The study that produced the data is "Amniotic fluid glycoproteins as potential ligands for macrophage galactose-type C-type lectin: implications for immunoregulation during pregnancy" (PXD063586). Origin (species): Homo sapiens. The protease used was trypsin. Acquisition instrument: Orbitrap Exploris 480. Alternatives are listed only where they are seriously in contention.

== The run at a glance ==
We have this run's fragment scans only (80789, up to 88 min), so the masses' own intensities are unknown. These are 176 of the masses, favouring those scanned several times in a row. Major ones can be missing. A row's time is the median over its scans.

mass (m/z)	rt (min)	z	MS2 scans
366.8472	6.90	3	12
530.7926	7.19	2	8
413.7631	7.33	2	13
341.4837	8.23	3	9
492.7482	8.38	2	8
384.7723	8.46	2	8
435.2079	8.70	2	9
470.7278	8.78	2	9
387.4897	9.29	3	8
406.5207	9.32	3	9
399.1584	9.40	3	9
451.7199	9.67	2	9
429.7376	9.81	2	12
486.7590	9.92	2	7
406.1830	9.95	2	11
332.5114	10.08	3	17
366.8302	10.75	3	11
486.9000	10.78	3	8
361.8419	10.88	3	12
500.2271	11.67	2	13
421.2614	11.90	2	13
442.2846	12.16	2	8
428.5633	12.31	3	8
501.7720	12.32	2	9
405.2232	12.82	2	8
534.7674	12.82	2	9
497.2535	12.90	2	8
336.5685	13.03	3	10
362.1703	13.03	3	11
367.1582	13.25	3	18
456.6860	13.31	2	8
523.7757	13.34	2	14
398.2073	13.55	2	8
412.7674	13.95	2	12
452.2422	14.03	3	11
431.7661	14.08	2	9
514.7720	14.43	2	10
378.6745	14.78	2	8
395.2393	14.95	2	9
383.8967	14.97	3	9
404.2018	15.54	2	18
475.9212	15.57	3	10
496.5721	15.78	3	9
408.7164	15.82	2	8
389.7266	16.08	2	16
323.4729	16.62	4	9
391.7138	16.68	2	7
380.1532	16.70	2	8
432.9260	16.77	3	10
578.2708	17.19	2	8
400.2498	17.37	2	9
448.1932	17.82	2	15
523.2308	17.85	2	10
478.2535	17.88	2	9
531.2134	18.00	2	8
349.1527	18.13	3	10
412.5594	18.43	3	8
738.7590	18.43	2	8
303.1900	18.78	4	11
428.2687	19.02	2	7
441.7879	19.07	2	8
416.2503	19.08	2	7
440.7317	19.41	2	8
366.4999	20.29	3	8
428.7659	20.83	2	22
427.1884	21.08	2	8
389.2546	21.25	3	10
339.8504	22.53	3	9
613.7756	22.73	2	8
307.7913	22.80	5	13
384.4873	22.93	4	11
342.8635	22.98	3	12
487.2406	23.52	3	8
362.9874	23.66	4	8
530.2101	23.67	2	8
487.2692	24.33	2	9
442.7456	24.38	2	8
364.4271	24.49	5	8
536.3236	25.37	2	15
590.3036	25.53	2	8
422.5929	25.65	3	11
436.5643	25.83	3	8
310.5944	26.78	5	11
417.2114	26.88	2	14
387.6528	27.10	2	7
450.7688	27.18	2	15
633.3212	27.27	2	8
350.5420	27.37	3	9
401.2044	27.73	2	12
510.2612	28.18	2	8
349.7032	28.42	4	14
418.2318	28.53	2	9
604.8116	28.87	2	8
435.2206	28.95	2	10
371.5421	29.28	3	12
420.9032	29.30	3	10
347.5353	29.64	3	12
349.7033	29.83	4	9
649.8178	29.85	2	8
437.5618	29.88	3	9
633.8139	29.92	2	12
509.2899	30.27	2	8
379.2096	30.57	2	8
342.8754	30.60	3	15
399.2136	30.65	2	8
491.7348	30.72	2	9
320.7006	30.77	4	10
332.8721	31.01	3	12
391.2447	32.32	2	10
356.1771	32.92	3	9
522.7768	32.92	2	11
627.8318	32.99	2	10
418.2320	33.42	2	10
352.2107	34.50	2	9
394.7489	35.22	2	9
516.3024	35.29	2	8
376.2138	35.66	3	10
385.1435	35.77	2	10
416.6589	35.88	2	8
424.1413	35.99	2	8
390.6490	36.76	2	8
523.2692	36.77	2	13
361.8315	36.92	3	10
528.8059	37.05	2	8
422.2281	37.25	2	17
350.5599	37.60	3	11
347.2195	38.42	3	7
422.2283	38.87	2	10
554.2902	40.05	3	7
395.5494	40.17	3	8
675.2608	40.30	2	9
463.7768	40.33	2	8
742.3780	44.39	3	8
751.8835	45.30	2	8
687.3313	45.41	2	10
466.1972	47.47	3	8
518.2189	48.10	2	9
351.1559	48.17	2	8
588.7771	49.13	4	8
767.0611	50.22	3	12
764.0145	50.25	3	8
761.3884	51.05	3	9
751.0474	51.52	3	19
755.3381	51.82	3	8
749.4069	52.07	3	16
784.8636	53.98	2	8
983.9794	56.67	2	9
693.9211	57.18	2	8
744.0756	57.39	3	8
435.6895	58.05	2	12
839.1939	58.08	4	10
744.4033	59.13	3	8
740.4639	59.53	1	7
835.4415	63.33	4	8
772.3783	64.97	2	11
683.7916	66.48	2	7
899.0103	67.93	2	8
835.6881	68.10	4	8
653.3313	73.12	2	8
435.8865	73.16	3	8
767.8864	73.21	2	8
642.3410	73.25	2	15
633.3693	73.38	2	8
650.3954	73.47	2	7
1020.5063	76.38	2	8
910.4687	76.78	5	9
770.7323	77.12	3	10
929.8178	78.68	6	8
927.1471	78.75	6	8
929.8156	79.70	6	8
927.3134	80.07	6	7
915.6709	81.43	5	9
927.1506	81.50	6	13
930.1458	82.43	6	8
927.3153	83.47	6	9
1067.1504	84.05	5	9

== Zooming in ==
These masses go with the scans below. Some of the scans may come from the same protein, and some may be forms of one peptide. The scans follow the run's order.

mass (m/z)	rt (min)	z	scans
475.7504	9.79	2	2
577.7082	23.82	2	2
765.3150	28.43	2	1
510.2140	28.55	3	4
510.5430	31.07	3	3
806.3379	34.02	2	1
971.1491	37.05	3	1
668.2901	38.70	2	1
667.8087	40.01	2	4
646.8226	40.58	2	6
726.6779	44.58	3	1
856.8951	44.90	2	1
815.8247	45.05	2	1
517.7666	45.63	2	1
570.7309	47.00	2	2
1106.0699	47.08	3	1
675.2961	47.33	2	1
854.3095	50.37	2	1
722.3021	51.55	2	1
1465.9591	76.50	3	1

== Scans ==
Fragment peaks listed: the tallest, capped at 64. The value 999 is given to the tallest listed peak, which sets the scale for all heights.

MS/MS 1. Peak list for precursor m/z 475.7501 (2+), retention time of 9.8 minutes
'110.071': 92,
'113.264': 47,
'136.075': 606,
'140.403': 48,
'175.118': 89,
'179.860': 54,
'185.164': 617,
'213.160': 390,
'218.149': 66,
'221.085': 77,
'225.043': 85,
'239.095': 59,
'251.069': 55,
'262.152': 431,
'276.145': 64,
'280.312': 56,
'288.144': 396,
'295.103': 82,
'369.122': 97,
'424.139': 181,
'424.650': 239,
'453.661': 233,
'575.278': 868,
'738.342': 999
Suggested sequence: VIYPTDSR - 75%
Protein: Choline transporter-like protein 2 (SLC44A2, Q8IWA5), if the peptide is right
Peak identities: 738.342 [y6], 575.278 [y5], 185.164 [a2], 136.075 [Y immonium], 262.152 [y2], 288.144 [y5 2+], 213.160 [b2], 175.118 [y1]

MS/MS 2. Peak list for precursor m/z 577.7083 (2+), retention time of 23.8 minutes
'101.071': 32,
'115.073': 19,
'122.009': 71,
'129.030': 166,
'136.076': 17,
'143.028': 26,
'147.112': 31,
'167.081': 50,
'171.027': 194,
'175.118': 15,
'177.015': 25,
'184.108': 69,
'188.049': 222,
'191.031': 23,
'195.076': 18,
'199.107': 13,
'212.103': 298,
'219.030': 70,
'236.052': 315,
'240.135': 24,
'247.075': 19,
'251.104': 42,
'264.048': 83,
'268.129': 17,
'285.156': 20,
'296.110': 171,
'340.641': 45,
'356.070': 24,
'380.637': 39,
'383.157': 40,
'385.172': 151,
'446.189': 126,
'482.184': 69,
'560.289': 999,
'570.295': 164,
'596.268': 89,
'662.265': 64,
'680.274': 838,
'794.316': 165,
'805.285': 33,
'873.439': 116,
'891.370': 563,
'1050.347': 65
Suggested sequence: NC(mmts)PNPTADC(mmts)K - 99%
Protein: CD59 glycoprotein (CD59, P13987)
Peak identities: 680.274 [y6], 891.370 [y8], 236.052 [a2], 212.103 [PN internal], 296.110 [y2], 794.316 [y7], 385.172 [PTAD internal], 446.189 [y8 2+], 596.268 [PNPTAD internal], 264.048 [b2], 184.108 [PN-CO internal], 662.265 [y6-H2O], 340.641 [y6 2+], 147.112 [y1], 199.107 [PT internal]

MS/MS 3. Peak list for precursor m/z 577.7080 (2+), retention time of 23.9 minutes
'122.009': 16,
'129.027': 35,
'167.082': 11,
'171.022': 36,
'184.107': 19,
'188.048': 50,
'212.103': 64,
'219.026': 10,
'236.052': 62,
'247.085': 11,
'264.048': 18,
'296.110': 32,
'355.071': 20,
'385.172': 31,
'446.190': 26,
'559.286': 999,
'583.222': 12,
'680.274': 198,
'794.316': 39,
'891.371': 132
Same precursor as scan 2 and at about the same time. Recurring here: scan 2's b2, y2, y6, y7, y8 and y8 2+.
Suggested sequence: NC(mmts)PNPTADC(mmts)K - 99%
Protein: CD59 glycoprotein (CD59, P13987)
Peak identities: 680.274 [y6], 891.371 [y8], 236.052 [a2], 794.316 [y7], 296.110 [y2], 385.172 [PTAD internal], 446.190 [y8 2+], 264.048 [b2], 583.222 [y5]

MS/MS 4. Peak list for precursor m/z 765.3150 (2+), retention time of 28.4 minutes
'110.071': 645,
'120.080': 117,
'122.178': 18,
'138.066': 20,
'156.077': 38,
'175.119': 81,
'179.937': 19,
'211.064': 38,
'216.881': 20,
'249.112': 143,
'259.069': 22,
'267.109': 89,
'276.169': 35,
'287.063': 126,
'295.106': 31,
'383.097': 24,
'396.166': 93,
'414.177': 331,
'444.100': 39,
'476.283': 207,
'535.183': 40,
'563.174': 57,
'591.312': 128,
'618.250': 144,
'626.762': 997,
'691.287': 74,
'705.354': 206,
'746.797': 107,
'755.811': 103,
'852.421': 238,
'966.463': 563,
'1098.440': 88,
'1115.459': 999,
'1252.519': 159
Suggested sequence: FEHC(mmts)NFNDVTTR via the M+1 peak - 90%
Protein: CD59 glycoprotein (CD59, P13987)
Peak identities: 1115.459 [y9], 626.762 [y10 2+], 110.071 [H immonium], 966.463 [y8], 414.177 [b3], 852.421 [y7], 476.283 [y4], 705.354 [y6], 1252.519 [y10], 618.250 [y10-NH3 2+], 591.312 [y5], 287.063 [HC(mmts) internal], 120.080 [F immonium], 755.811 [parent-H2O 2+], 396.166 [b3-H2O], 267.109 [EH internal], 1098.440 [y9-NH3], 175.119 [y1], 691.287 [y11 2+], 563.174 [b4], 276.169 [y2], 259.069 [HC(mmts)-CO internal]

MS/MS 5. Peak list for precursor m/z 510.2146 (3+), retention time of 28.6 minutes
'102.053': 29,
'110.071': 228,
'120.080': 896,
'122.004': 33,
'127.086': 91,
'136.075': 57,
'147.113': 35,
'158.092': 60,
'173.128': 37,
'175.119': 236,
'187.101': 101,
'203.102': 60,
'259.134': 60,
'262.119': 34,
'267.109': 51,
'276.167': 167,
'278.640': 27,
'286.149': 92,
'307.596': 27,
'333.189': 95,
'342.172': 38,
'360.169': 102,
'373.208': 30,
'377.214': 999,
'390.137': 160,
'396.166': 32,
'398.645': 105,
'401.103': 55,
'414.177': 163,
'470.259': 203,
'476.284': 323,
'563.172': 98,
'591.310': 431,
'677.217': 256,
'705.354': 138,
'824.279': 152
Suggested sequence: FEHC(mmts)NFNDVTTR - 99%
Protein: CD59 glycoprotein (CD59, P13987)
Peak identities: 377.214 [y3], 120.080 [F immonium], 591.310 [y5], 476.284 [y4], 677.217 [b5], 175.119 [y1], 110.071 [H immonium], 276.167 [y2], 414.177 [b3], 824.279 [b6], 705.354 [y6], 563.172 [b4], 158.092 [y1-NH3], 203.102 [TT internal], 267.109 [EH internal], 262.119 [NF internal], 396.166 [b3-H2O]

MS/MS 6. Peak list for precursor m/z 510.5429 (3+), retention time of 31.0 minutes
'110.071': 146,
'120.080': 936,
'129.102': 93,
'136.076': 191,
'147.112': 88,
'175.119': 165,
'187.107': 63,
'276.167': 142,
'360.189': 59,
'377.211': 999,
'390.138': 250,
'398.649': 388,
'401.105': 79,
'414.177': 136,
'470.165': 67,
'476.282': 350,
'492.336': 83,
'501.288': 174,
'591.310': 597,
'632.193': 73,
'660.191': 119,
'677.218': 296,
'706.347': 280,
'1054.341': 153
Relative to scan 5, the neutral mass is about 0.98 Da heavier. Recurring here: scan 5's b3, b5, y1, y2, y3, y4 and y5.
Suggested sequence: FEHC(mmts)NFN(deam)DVTTR - 99%
Protein: CD59 glycoprotein (CD59, P13987)
Peak identities: 377.211 [y3], 120.080 [F immonium], 591.310 [y5], 476.282 [y4], 677.218 [b5], 175.119 [y1], 1054.341 [b8], 110.071 [H immonium], 276.167 [y2], 414.177 [b3], 660.191 [b5-NH3], 401.105 [HC(mmts)N internal], 470.165 [b7 2+], 360.189 [y3-NH3]

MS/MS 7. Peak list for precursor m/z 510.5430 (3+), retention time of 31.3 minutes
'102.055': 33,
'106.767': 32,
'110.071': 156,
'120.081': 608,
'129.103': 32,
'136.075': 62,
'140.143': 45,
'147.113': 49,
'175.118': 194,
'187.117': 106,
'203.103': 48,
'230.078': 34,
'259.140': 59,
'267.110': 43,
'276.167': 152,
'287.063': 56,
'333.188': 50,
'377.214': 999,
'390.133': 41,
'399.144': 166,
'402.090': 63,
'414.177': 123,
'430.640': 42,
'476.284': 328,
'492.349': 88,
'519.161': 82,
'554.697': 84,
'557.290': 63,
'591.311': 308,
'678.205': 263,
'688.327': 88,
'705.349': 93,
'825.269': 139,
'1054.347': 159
The same precursor as scan 6 and at about the same time. A modification may sit on another residue here, which would move the fragments between the two sites. Recurring here: that scan's b3, b8, y1, y2, y3, y4 and y5.
Suggested sequence: FEHC(mmts)N(deam)FNDVTTR - 98%
Protein: CD59 glycoprotein (CD59, P13987)
Peak identities: 377.214 [y3], 120.081 [F immonium], 476.284 [y4], 591.311 [y5], 678.205 [b5], 175.118 [y1], 1054.347 [b8], 110.071 [H immonium], 276.167 [y2], 825.269 [b6], 414.177 [b3], 705.349 [y6], 688.327 [y6-NH3], 519.161 [b8-NH3 2+], 402.090 [HC(mmts)N(deam) internal], 259.140 [y2-NH3], 287.063 [HC(mmts) internal], 203.103 [TT internal], 267.110 [EH internal], 230.078 [ND internal], 102.055 [E immonium]

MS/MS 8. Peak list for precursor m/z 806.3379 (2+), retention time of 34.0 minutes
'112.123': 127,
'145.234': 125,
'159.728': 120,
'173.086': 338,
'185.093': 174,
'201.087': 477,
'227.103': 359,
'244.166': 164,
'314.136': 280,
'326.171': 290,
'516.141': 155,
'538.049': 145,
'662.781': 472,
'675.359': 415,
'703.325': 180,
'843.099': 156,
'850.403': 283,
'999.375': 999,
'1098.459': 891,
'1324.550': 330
Suggested sequence: AESPEVC(mmts)FNEESPK - 99%
Protein: Afamin (AFM, P43652)
Peak identities: 1098.459 [y9], 201.087 [b2], 662.781 [y11 2+], 227.103 [PE internal], 1324.550 [y11], 326.171 [PEV internal], 314.136 [ESP internal], 703.325 [y6], 185.093 [SP internal], 244.166 [y2]

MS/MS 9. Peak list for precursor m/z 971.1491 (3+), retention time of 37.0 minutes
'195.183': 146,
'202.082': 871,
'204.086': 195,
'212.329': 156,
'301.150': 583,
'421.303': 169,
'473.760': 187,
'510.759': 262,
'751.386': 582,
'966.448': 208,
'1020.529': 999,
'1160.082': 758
Suggested sequence: SNVYQPTEM(ox)AVVLNGGTIPTAPPSHTGR via the M+1 peak - 35%; alternatively SNVYQPTEM(ox)AVVLN(deam)GGTIPTAPPSHTGR - 15%; alternatively SNVYQ(deam)PTEM(ox)AVVLNGGTIPTAPPSHTGR - 5%
The extra dalton could be deamidation or an isotope peak.
Protein: G-protein coupled receptor family C group 5 member B (GPRC5B, Q9NZH0), if the peptide is right
Peak identities for the first candidate: 1020.529 [y10], 202.082 [b2], 1160.082 [y23 2+], 301.150 [b3], 751.386 [y7], 510.759 [y10 2+]

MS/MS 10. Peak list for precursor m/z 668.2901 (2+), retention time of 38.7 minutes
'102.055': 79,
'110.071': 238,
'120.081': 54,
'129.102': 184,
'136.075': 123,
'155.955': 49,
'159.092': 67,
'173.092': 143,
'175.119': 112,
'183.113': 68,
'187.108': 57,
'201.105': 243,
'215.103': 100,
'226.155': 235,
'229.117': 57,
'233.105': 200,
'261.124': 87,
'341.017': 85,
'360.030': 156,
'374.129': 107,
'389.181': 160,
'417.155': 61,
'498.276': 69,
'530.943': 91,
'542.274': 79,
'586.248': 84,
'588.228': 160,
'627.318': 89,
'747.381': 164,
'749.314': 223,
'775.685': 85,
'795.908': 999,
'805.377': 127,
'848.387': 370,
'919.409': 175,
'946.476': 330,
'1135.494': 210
Suggested sequence: AEDTAVYYC(mmts)VR - 99%
Protein: Probable non-functional immunoglobulin heavy variable 3-35 (IGHV3-35, A0A0C4DH35)
Peak identities: 848.387 [y6], 749.314 [y5], 1135.494 [y9], 919.409 [y7], 173.092 [a2], 136.075 [Y immonium], 175.119 [y1], 586.248 [y4], 102.055 [E immonium], 417.155 [b4]

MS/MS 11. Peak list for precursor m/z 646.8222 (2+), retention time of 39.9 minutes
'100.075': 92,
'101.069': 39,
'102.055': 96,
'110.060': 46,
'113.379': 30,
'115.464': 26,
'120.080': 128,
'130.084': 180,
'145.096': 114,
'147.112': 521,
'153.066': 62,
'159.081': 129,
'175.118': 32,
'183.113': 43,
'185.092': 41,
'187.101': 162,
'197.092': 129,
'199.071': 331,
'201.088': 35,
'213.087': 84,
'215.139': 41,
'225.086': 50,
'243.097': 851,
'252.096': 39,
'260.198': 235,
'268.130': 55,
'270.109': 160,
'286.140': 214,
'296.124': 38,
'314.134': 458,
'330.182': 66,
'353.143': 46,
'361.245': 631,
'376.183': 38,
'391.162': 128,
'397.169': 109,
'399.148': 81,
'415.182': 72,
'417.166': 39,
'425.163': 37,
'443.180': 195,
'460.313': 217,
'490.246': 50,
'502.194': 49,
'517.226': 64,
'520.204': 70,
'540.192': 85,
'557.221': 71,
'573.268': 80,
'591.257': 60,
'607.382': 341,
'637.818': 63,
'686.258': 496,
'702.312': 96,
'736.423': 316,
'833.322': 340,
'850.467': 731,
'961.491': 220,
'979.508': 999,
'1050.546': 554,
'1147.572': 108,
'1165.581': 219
Suggested sequence: (+26)-TGETNDFELLK - 85%
Protein: Putative RRN3-like protein RRN3P2 (RRN3P2, A6NIE6)
Peak identities: 979.508 [y8], 147.112 [y1], 314.134 [b3], 260.198 [y2], 961.491 [y8-H2O], 1165.581 [y10], 286.140 [a3], 130.084 [y1-NH3], 120.080 [F immonium], 397.169 [b4-H2O], 1147.572 [y10-H2O], 102.055 [E immonium], 100.075 [a1], 415.182 [b4], 637.818 [parent-H2O 2+], 185.092 [b2], 296.124 [b3-H2O]

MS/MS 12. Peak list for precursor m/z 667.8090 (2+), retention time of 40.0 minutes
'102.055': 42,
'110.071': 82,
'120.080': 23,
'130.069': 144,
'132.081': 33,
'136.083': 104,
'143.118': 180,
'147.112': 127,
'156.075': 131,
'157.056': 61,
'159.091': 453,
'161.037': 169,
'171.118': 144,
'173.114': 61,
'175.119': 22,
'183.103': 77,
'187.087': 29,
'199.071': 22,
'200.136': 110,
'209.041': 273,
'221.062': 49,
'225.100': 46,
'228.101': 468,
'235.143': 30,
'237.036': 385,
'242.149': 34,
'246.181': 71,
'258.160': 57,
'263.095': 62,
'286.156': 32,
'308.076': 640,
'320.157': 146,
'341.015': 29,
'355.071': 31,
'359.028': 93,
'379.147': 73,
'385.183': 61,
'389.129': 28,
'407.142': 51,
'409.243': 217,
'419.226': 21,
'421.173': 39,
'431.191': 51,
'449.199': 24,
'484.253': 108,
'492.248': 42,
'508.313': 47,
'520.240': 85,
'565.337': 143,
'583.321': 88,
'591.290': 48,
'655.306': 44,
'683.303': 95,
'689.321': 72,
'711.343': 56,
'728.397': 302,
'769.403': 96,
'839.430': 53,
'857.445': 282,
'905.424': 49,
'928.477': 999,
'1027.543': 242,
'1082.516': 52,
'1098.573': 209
Suggested sequence: SC(mmts)AVAEYGVYVK - 99%
Protein: Haptoglobin (HP, P00738) (or a close relative)
Peak identities: 928.477 [y8], 308.076 [b3], 237.036 [b2], 728.397 [y6], 857.445 [y7], 209.041 [a2], 1027.543 [y9], 409.243 [y3], 1098.573 [y10], 565.337 [y5], 147.112 [y1], 379.147 [a4], 246.181 [y2], 839.430 [y7-H2O], 407.142 [b4], 508.313 [y4], 102.055 [E immonium], 421.173 [AEYG internal], 242.149 [AVA internal], 389.129 [b4-H2O], 419.226 [GVYV internal]

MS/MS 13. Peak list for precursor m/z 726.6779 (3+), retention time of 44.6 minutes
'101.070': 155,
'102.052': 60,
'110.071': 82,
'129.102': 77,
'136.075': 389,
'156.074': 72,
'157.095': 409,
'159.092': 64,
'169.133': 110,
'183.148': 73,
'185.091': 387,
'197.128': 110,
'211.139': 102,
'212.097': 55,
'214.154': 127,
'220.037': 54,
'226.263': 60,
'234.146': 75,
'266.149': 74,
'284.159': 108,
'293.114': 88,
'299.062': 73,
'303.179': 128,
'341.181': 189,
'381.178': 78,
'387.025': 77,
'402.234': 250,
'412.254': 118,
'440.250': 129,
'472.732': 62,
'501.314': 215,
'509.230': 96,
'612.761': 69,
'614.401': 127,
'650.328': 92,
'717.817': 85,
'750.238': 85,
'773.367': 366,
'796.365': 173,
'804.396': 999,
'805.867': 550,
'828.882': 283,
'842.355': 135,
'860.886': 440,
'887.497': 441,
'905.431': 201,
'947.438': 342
Suggested sequence: SPVGVQPILNEHTFC(mmts)AGM(ox)SK via the M+1 peak - 80%
Protein: Haptoglobin (HP, P00738), if the peptide is right
Peak identities: 860.886 [y15-NH3 2+], 157.095 [a2], 185.091 [b2], 947.438 [y17 2+], 341.181 [b4], 796.365 [y14-H2O 2+], 101.070 [Q immonium], 842.355 [y8-CH4SO], 440.250 [b5], 412.254 [a5], 284.159 [b3], 509.230 [y5], 110.071 [H immonium], 381.178 [y3], 129.102 [y1-H2O], 234.146 [y2], 266.149 [b3-H2O]

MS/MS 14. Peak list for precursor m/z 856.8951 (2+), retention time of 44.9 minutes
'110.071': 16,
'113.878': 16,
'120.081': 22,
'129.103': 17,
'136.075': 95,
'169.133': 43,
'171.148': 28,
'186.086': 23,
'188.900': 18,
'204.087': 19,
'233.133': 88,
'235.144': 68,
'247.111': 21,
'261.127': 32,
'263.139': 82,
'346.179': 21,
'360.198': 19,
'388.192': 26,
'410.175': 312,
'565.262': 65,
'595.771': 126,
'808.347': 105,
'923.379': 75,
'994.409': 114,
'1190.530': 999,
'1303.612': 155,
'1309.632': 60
Suggested sequence: YVM(ox)LPVADQDQC(mmts)IR - 99%
Protein: Haptoglobin (HP, P00738)
Peak identities: 1190.530 [y10], 410.175 [b3], 1303.612 [y11], 595.771 [y10 2+], 994.409 [y8], 808.347 [y6], 136.075 [Y immonium], 233.133 [M(ox)L-CO internal], 263.139 [b2], 923.379 [y7], 235.144 [a2], 565.262 [y4], 261.127 [M(ox)L internal], 346.179 [b3-CH4SO], 247.111 [VM(ox) internal], 360.198 [VM(ox)L internal]

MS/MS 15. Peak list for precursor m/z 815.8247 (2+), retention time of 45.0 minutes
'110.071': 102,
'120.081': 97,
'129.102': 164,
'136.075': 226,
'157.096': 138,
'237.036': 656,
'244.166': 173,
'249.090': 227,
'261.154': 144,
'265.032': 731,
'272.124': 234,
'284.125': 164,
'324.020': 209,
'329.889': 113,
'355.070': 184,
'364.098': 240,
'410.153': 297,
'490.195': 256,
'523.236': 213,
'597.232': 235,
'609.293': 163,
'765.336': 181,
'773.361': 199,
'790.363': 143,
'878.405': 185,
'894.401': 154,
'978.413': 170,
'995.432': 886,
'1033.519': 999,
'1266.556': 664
Suggested sequence: DC(mmts)VGDVTENQIC(mmts)NK via the M+1 peak - 99%
Protein: Thrombospondin-1 (THBS1, P07996)
Peak identities: 995.432 [y8], 265.032 [b2], 1266.556 [y11], 237.036 [a2], 410.153 [y3], 364.098 [b3], 272.124 [VGD internal], 523.236 [y4], 765.336 [y6], 978.413 [y8-NH3], 129.102 [y1-H2O], 261.154 [y2], 157.096 [VG internal]

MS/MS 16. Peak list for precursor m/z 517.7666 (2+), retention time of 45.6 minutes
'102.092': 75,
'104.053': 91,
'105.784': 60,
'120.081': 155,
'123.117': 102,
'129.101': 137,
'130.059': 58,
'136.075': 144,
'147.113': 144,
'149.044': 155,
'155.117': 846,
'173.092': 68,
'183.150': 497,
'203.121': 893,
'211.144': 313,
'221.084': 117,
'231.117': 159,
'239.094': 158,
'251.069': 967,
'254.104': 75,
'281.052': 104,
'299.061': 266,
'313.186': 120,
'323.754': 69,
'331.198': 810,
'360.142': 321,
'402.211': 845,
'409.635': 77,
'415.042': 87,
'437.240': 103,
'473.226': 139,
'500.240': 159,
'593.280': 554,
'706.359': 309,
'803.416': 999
Suggested sequence: VMPIC(mmts)LPSK via the M+1 peak - 99%
Protein: Haptoglobin (HP, P00738) (or a close relative)
Peak identities: 803.416 [y7], 203.121 [a2], 402.211 [y7 2+], 331.198 [y3], 593.280 [y5], 183.150 [PI-CO internal], 360.142 [PIC(mmts) internal], 211.144 [PI internal], 706.359 [y6], 231.117 [b2], 147.113 [y1], 473.226 [PIC(mmts)L internal], 129.101 [y1-H2O], 313.186 [y3-H2O], 104.053 [M immonium]

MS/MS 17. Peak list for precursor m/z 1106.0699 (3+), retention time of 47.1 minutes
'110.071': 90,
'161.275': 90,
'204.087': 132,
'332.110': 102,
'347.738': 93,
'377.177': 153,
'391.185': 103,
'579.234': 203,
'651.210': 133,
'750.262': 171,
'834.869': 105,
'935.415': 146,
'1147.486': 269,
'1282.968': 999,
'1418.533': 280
Suggested sequence: DTDM(ox)DGVGDQC(mmts)DNC(mmts)PLEHNPDQLDSDSDR via the M+2 peak - 90%
Protein: Thrombospondin-1 (THBS1, P07996)
Peak identities: 1282.968 [y22 2+], 1418.533 [y25 2+], 1147.486 [y10], 579.234 [y5], 750.262 [b7], 377.177 [y3], 935.415 [y8], 332.110 [b3], 110.071 [H immonium]

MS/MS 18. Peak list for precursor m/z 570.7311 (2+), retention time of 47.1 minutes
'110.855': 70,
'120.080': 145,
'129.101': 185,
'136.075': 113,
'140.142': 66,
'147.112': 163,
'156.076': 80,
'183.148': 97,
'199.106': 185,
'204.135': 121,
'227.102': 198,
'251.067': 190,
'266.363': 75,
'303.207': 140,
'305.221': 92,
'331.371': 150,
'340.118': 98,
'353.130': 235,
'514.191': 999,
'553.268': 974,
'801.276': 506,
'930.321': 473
Suggested sequence: LPEC(mmts)EAVC(mmts)GK - 99%
Protein: Haptoglobin (HP, P00738) (or a close relative)
Peak identities: 514.191 [y9 2+], 801.276 [y7], 930.321 [y8], 353.130 [y3], 227.102 [PE internal], 129.101 [y1-H2O], 199.106 [PE-CO internal], 147.112 [y1], 204.135 [y2], 183.148 [a2]

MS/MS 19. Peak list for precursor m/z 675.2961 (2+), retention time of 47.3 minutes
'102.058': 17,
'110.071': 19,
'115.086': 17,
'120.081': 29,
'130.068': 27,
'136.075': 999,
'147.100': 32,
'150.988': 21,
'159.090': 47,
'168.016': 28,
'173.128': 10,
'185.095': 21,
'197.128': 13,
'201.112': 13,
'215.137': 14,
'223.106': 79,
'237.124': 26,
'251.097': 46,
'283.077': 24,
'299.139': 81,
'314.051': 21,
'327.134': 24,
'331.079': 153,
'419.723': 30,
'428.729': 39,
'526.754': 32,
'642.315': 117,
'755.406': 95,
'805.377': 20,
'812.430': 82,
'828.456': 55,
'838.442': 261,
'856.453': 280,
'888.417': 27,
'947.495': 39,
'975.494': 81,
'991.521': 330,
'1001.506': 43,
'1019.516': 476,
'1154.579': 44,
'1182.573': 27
Suggested sequence: LRENELTYYC(mmts) - 99%
Protein: CD59 glycoprotein (CD59, P13987)
Peak identities: 136.075 [Y immonium], 1019.516 [b8], 991.521 [a8], 856.453 [b7], 838.442 [b7-H2O], 331.079 [y2], 642.315 [b5], 755.406 [b6], 299.139 [YY-CO internal], 828.456 [a7], 1154.579 [a9], 1001.506 [b8-H2O], 428.729 [b7 2+], 419.723 [b7-H2O 2+], 168.016 [y1], 1182.573 [b9], 327.134 [YY internal]

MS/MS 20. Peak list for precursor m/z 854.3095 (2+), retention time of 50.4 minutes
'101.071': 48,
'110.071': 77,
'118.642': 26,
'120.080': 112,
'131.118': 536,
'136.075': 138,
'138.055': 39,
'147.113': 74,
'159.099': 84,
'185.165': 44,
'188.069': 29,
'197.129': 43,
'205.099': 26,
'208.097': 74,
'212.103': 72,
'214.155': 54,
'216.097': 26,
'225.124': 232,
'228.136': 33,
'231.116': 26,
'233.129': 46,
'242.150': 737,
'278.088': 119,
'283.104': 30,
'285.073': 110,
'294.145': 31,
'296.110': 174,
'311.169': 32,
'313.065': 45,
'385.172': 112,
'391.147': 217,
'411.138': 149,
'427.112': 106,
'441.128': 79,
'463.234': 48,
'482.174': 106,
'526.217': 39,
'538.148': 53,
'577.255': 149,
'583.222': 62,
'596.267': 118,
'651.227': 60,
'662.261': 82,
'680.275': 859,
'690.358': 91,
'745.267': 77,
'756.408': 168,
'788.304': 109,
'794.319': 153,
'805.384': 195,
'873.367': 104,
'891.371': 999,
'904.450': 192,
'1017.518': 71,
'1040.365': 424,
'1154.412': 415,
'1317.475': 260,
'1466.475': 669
Compared with scan 2, the neutral mass is about 553.20 Da heavier. The peaks in common include scan 2's y1, y2, y6, y7 and y8.
Suggested sequence: LQC(mmts)YNC(mmts)PNPTADC(mmts)K - 99%
Protein: CD59 glycoprotein (CD59, P13987)
Peak identities: 891.371 [y8], 680.275 [y6], 242.150 [b2], 1466.475 [y12], 1040.365 [y9], 1154.412 [y10], 1317.475 [y11], 225.124 [b2-NH3], 391.147 [b3], 296.110 [y2], 794.319 [y7], 411.138 [y3], 136.075 [Y immonium], 596.267 [PNPTAD internal], 385.172 [PTAD internal], 285.073 [C(mmts)Y-CO internal], 482.174 [y4], 427.112 [C(mmts)YN internal], 873.367 [y8-H2O], 662.261 [y6-H2O], 441.128 [QC(mmts)Y internal], 147.113 [y1], 212.103 [PN internal], 583.222 [y5], 651.227 [b5-NH3], 214.155 [a2], 101.071 [Q immonium], 313.065 [C(mmts)Y internal]

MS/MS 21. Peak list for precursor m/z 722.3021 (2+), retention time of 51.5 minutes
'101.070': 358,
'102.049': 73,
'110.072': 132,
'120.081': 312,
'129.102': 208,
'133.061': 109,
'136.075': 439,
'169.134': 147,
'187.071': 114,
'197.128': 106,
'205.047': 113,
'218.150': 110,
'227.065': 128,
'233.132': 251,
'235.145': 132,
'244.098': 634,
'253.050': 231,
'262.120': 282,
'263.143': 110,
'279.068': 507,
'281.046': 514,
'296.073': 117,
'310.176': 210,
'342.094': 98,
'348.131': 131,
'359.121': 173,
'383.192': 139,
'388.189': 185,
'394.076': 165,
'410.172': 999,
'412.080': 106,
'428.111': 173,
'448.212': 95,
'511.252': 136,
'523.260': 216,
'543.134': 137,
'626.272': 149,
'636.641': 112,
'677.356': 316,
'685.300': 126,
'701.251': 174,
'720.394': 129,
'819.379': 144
Suggested sequence: YVM(ox)LPVADQDQC(mmts) - 45%
Protein: Haptoglobin (HP, P00738), if the peptide is right
Peak identities: 410.172 [b3], 136.075 [Y immonium], 101.070 [Q immonium], 523.260 [b4], 359.121 [DQD internal], 394.076 [y3-NH3], 383.192 [PVAD internal], 511.252 [PVADQ internal], 235.145 [a2], 296.073 [y2], 263.143 [b2]

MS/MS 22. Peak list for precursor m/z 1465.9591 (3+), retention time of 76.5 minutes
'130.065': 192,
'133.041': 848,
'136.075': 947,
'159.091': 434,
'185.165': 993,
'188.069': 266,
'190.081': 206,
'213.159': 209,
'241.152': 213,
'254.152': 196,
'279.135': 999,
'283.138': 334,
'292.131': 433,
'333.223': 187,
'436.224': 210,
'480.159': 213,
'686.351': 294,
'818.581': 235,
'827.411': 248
Suggested sequence: none found

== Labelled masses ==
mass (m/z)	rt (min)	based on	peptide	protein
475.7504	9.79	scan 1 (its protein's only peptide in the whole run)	VIYPTDSR (uncertain)	SLC44A2, if the peptide is right (rests on one peptide)
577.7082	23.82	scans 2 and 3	NC(mmts)PNPTADC(mmts)K	CD59
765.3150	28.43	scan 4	FEHC(mmts)NFNDVTTR via the M+1 peak	CD59
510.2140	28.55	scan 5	FEHC(mmts)NFNDVTTR	CD59
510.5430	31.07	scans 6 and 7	FEHC(mmts)NFN(deam)DVTTR	CD59
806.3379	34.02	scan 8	AESPEVC(mmts)FNEESPK	AFM
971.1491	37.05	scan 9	SNVYQPTEM(ox)AVVLNGGTIPTAPPSHTGR via the M+1 peak (only a guess)	GPRC5B, if the peptide is right
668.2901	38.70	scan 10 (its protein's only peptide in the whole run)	AEDTAVYYC(mmts)VR	IGHV3-35 (rests on one peptide)
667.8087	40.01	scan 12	SC(mmts)AVAEYGVYVK	HP (or a close relative)
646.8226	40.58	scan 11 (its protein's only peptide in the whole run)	(+26)-TGETNDFELLK	RRN3P2 (rests on one peptide)
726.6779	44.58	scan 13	SPVGVQPILNEHTFC(mmts)AGM(ox)SK via the M+1 peak (uncertain)	HP, if the peptide is right
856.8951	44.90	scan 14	YVM(ox)LPVADQDQC(mmts)IR	HP
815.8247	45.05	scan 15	DC(mmts)VGDVTENQIC(mmts)NK via the M+1 peak	THBS1
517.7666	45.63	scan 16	VMPIC(mmts)LPSK via the M+1 peak	HP (or a close relative)
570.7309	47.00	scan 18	LPEC(mmts)EAVC(mmts)GK	HP (or a close relative)
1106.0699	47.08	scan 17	DTDM(ox)DGVGDQC(mmts)DNC(mmts)PLEHNPDQLDSDSDR via the M+2 peak	THBS1
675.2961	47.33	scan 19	LRENELTYYC(mmts)	CD59
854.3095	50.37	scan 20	LQC(mmts)YNC(mmts)PNPTADC(mmts)K	CD59
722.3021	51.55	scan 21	YVM(ox)LPVADQDQC(mmts) (only a guess)	HP, if the peptide is right
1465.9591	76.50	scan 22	no label	-

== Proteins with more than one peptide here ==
- Scans 2, 3, 4, 5, 6, 7, 19 and 20: 4 peptides of CD59 glycoprotein (CD59, P13987). These scans cover residues 26-39 and 67-88 of its 128 residues.
- Scans 12, 14, 16 and 18: 4 peptides of Haptoglobin (HP, P00738). These scans cover residues 142-151, 262-270, 298-311 and 380-391 of its 406 residues. 3 of the peptides could also come from a close relative. Scans 13 and 21 may belong here too.
- Scans 15 and 17: 2 peptides of Thrombospondin-1 (THBS1, P07996). These scans cover residues 530-543 and 823-851 of its 1170 residues.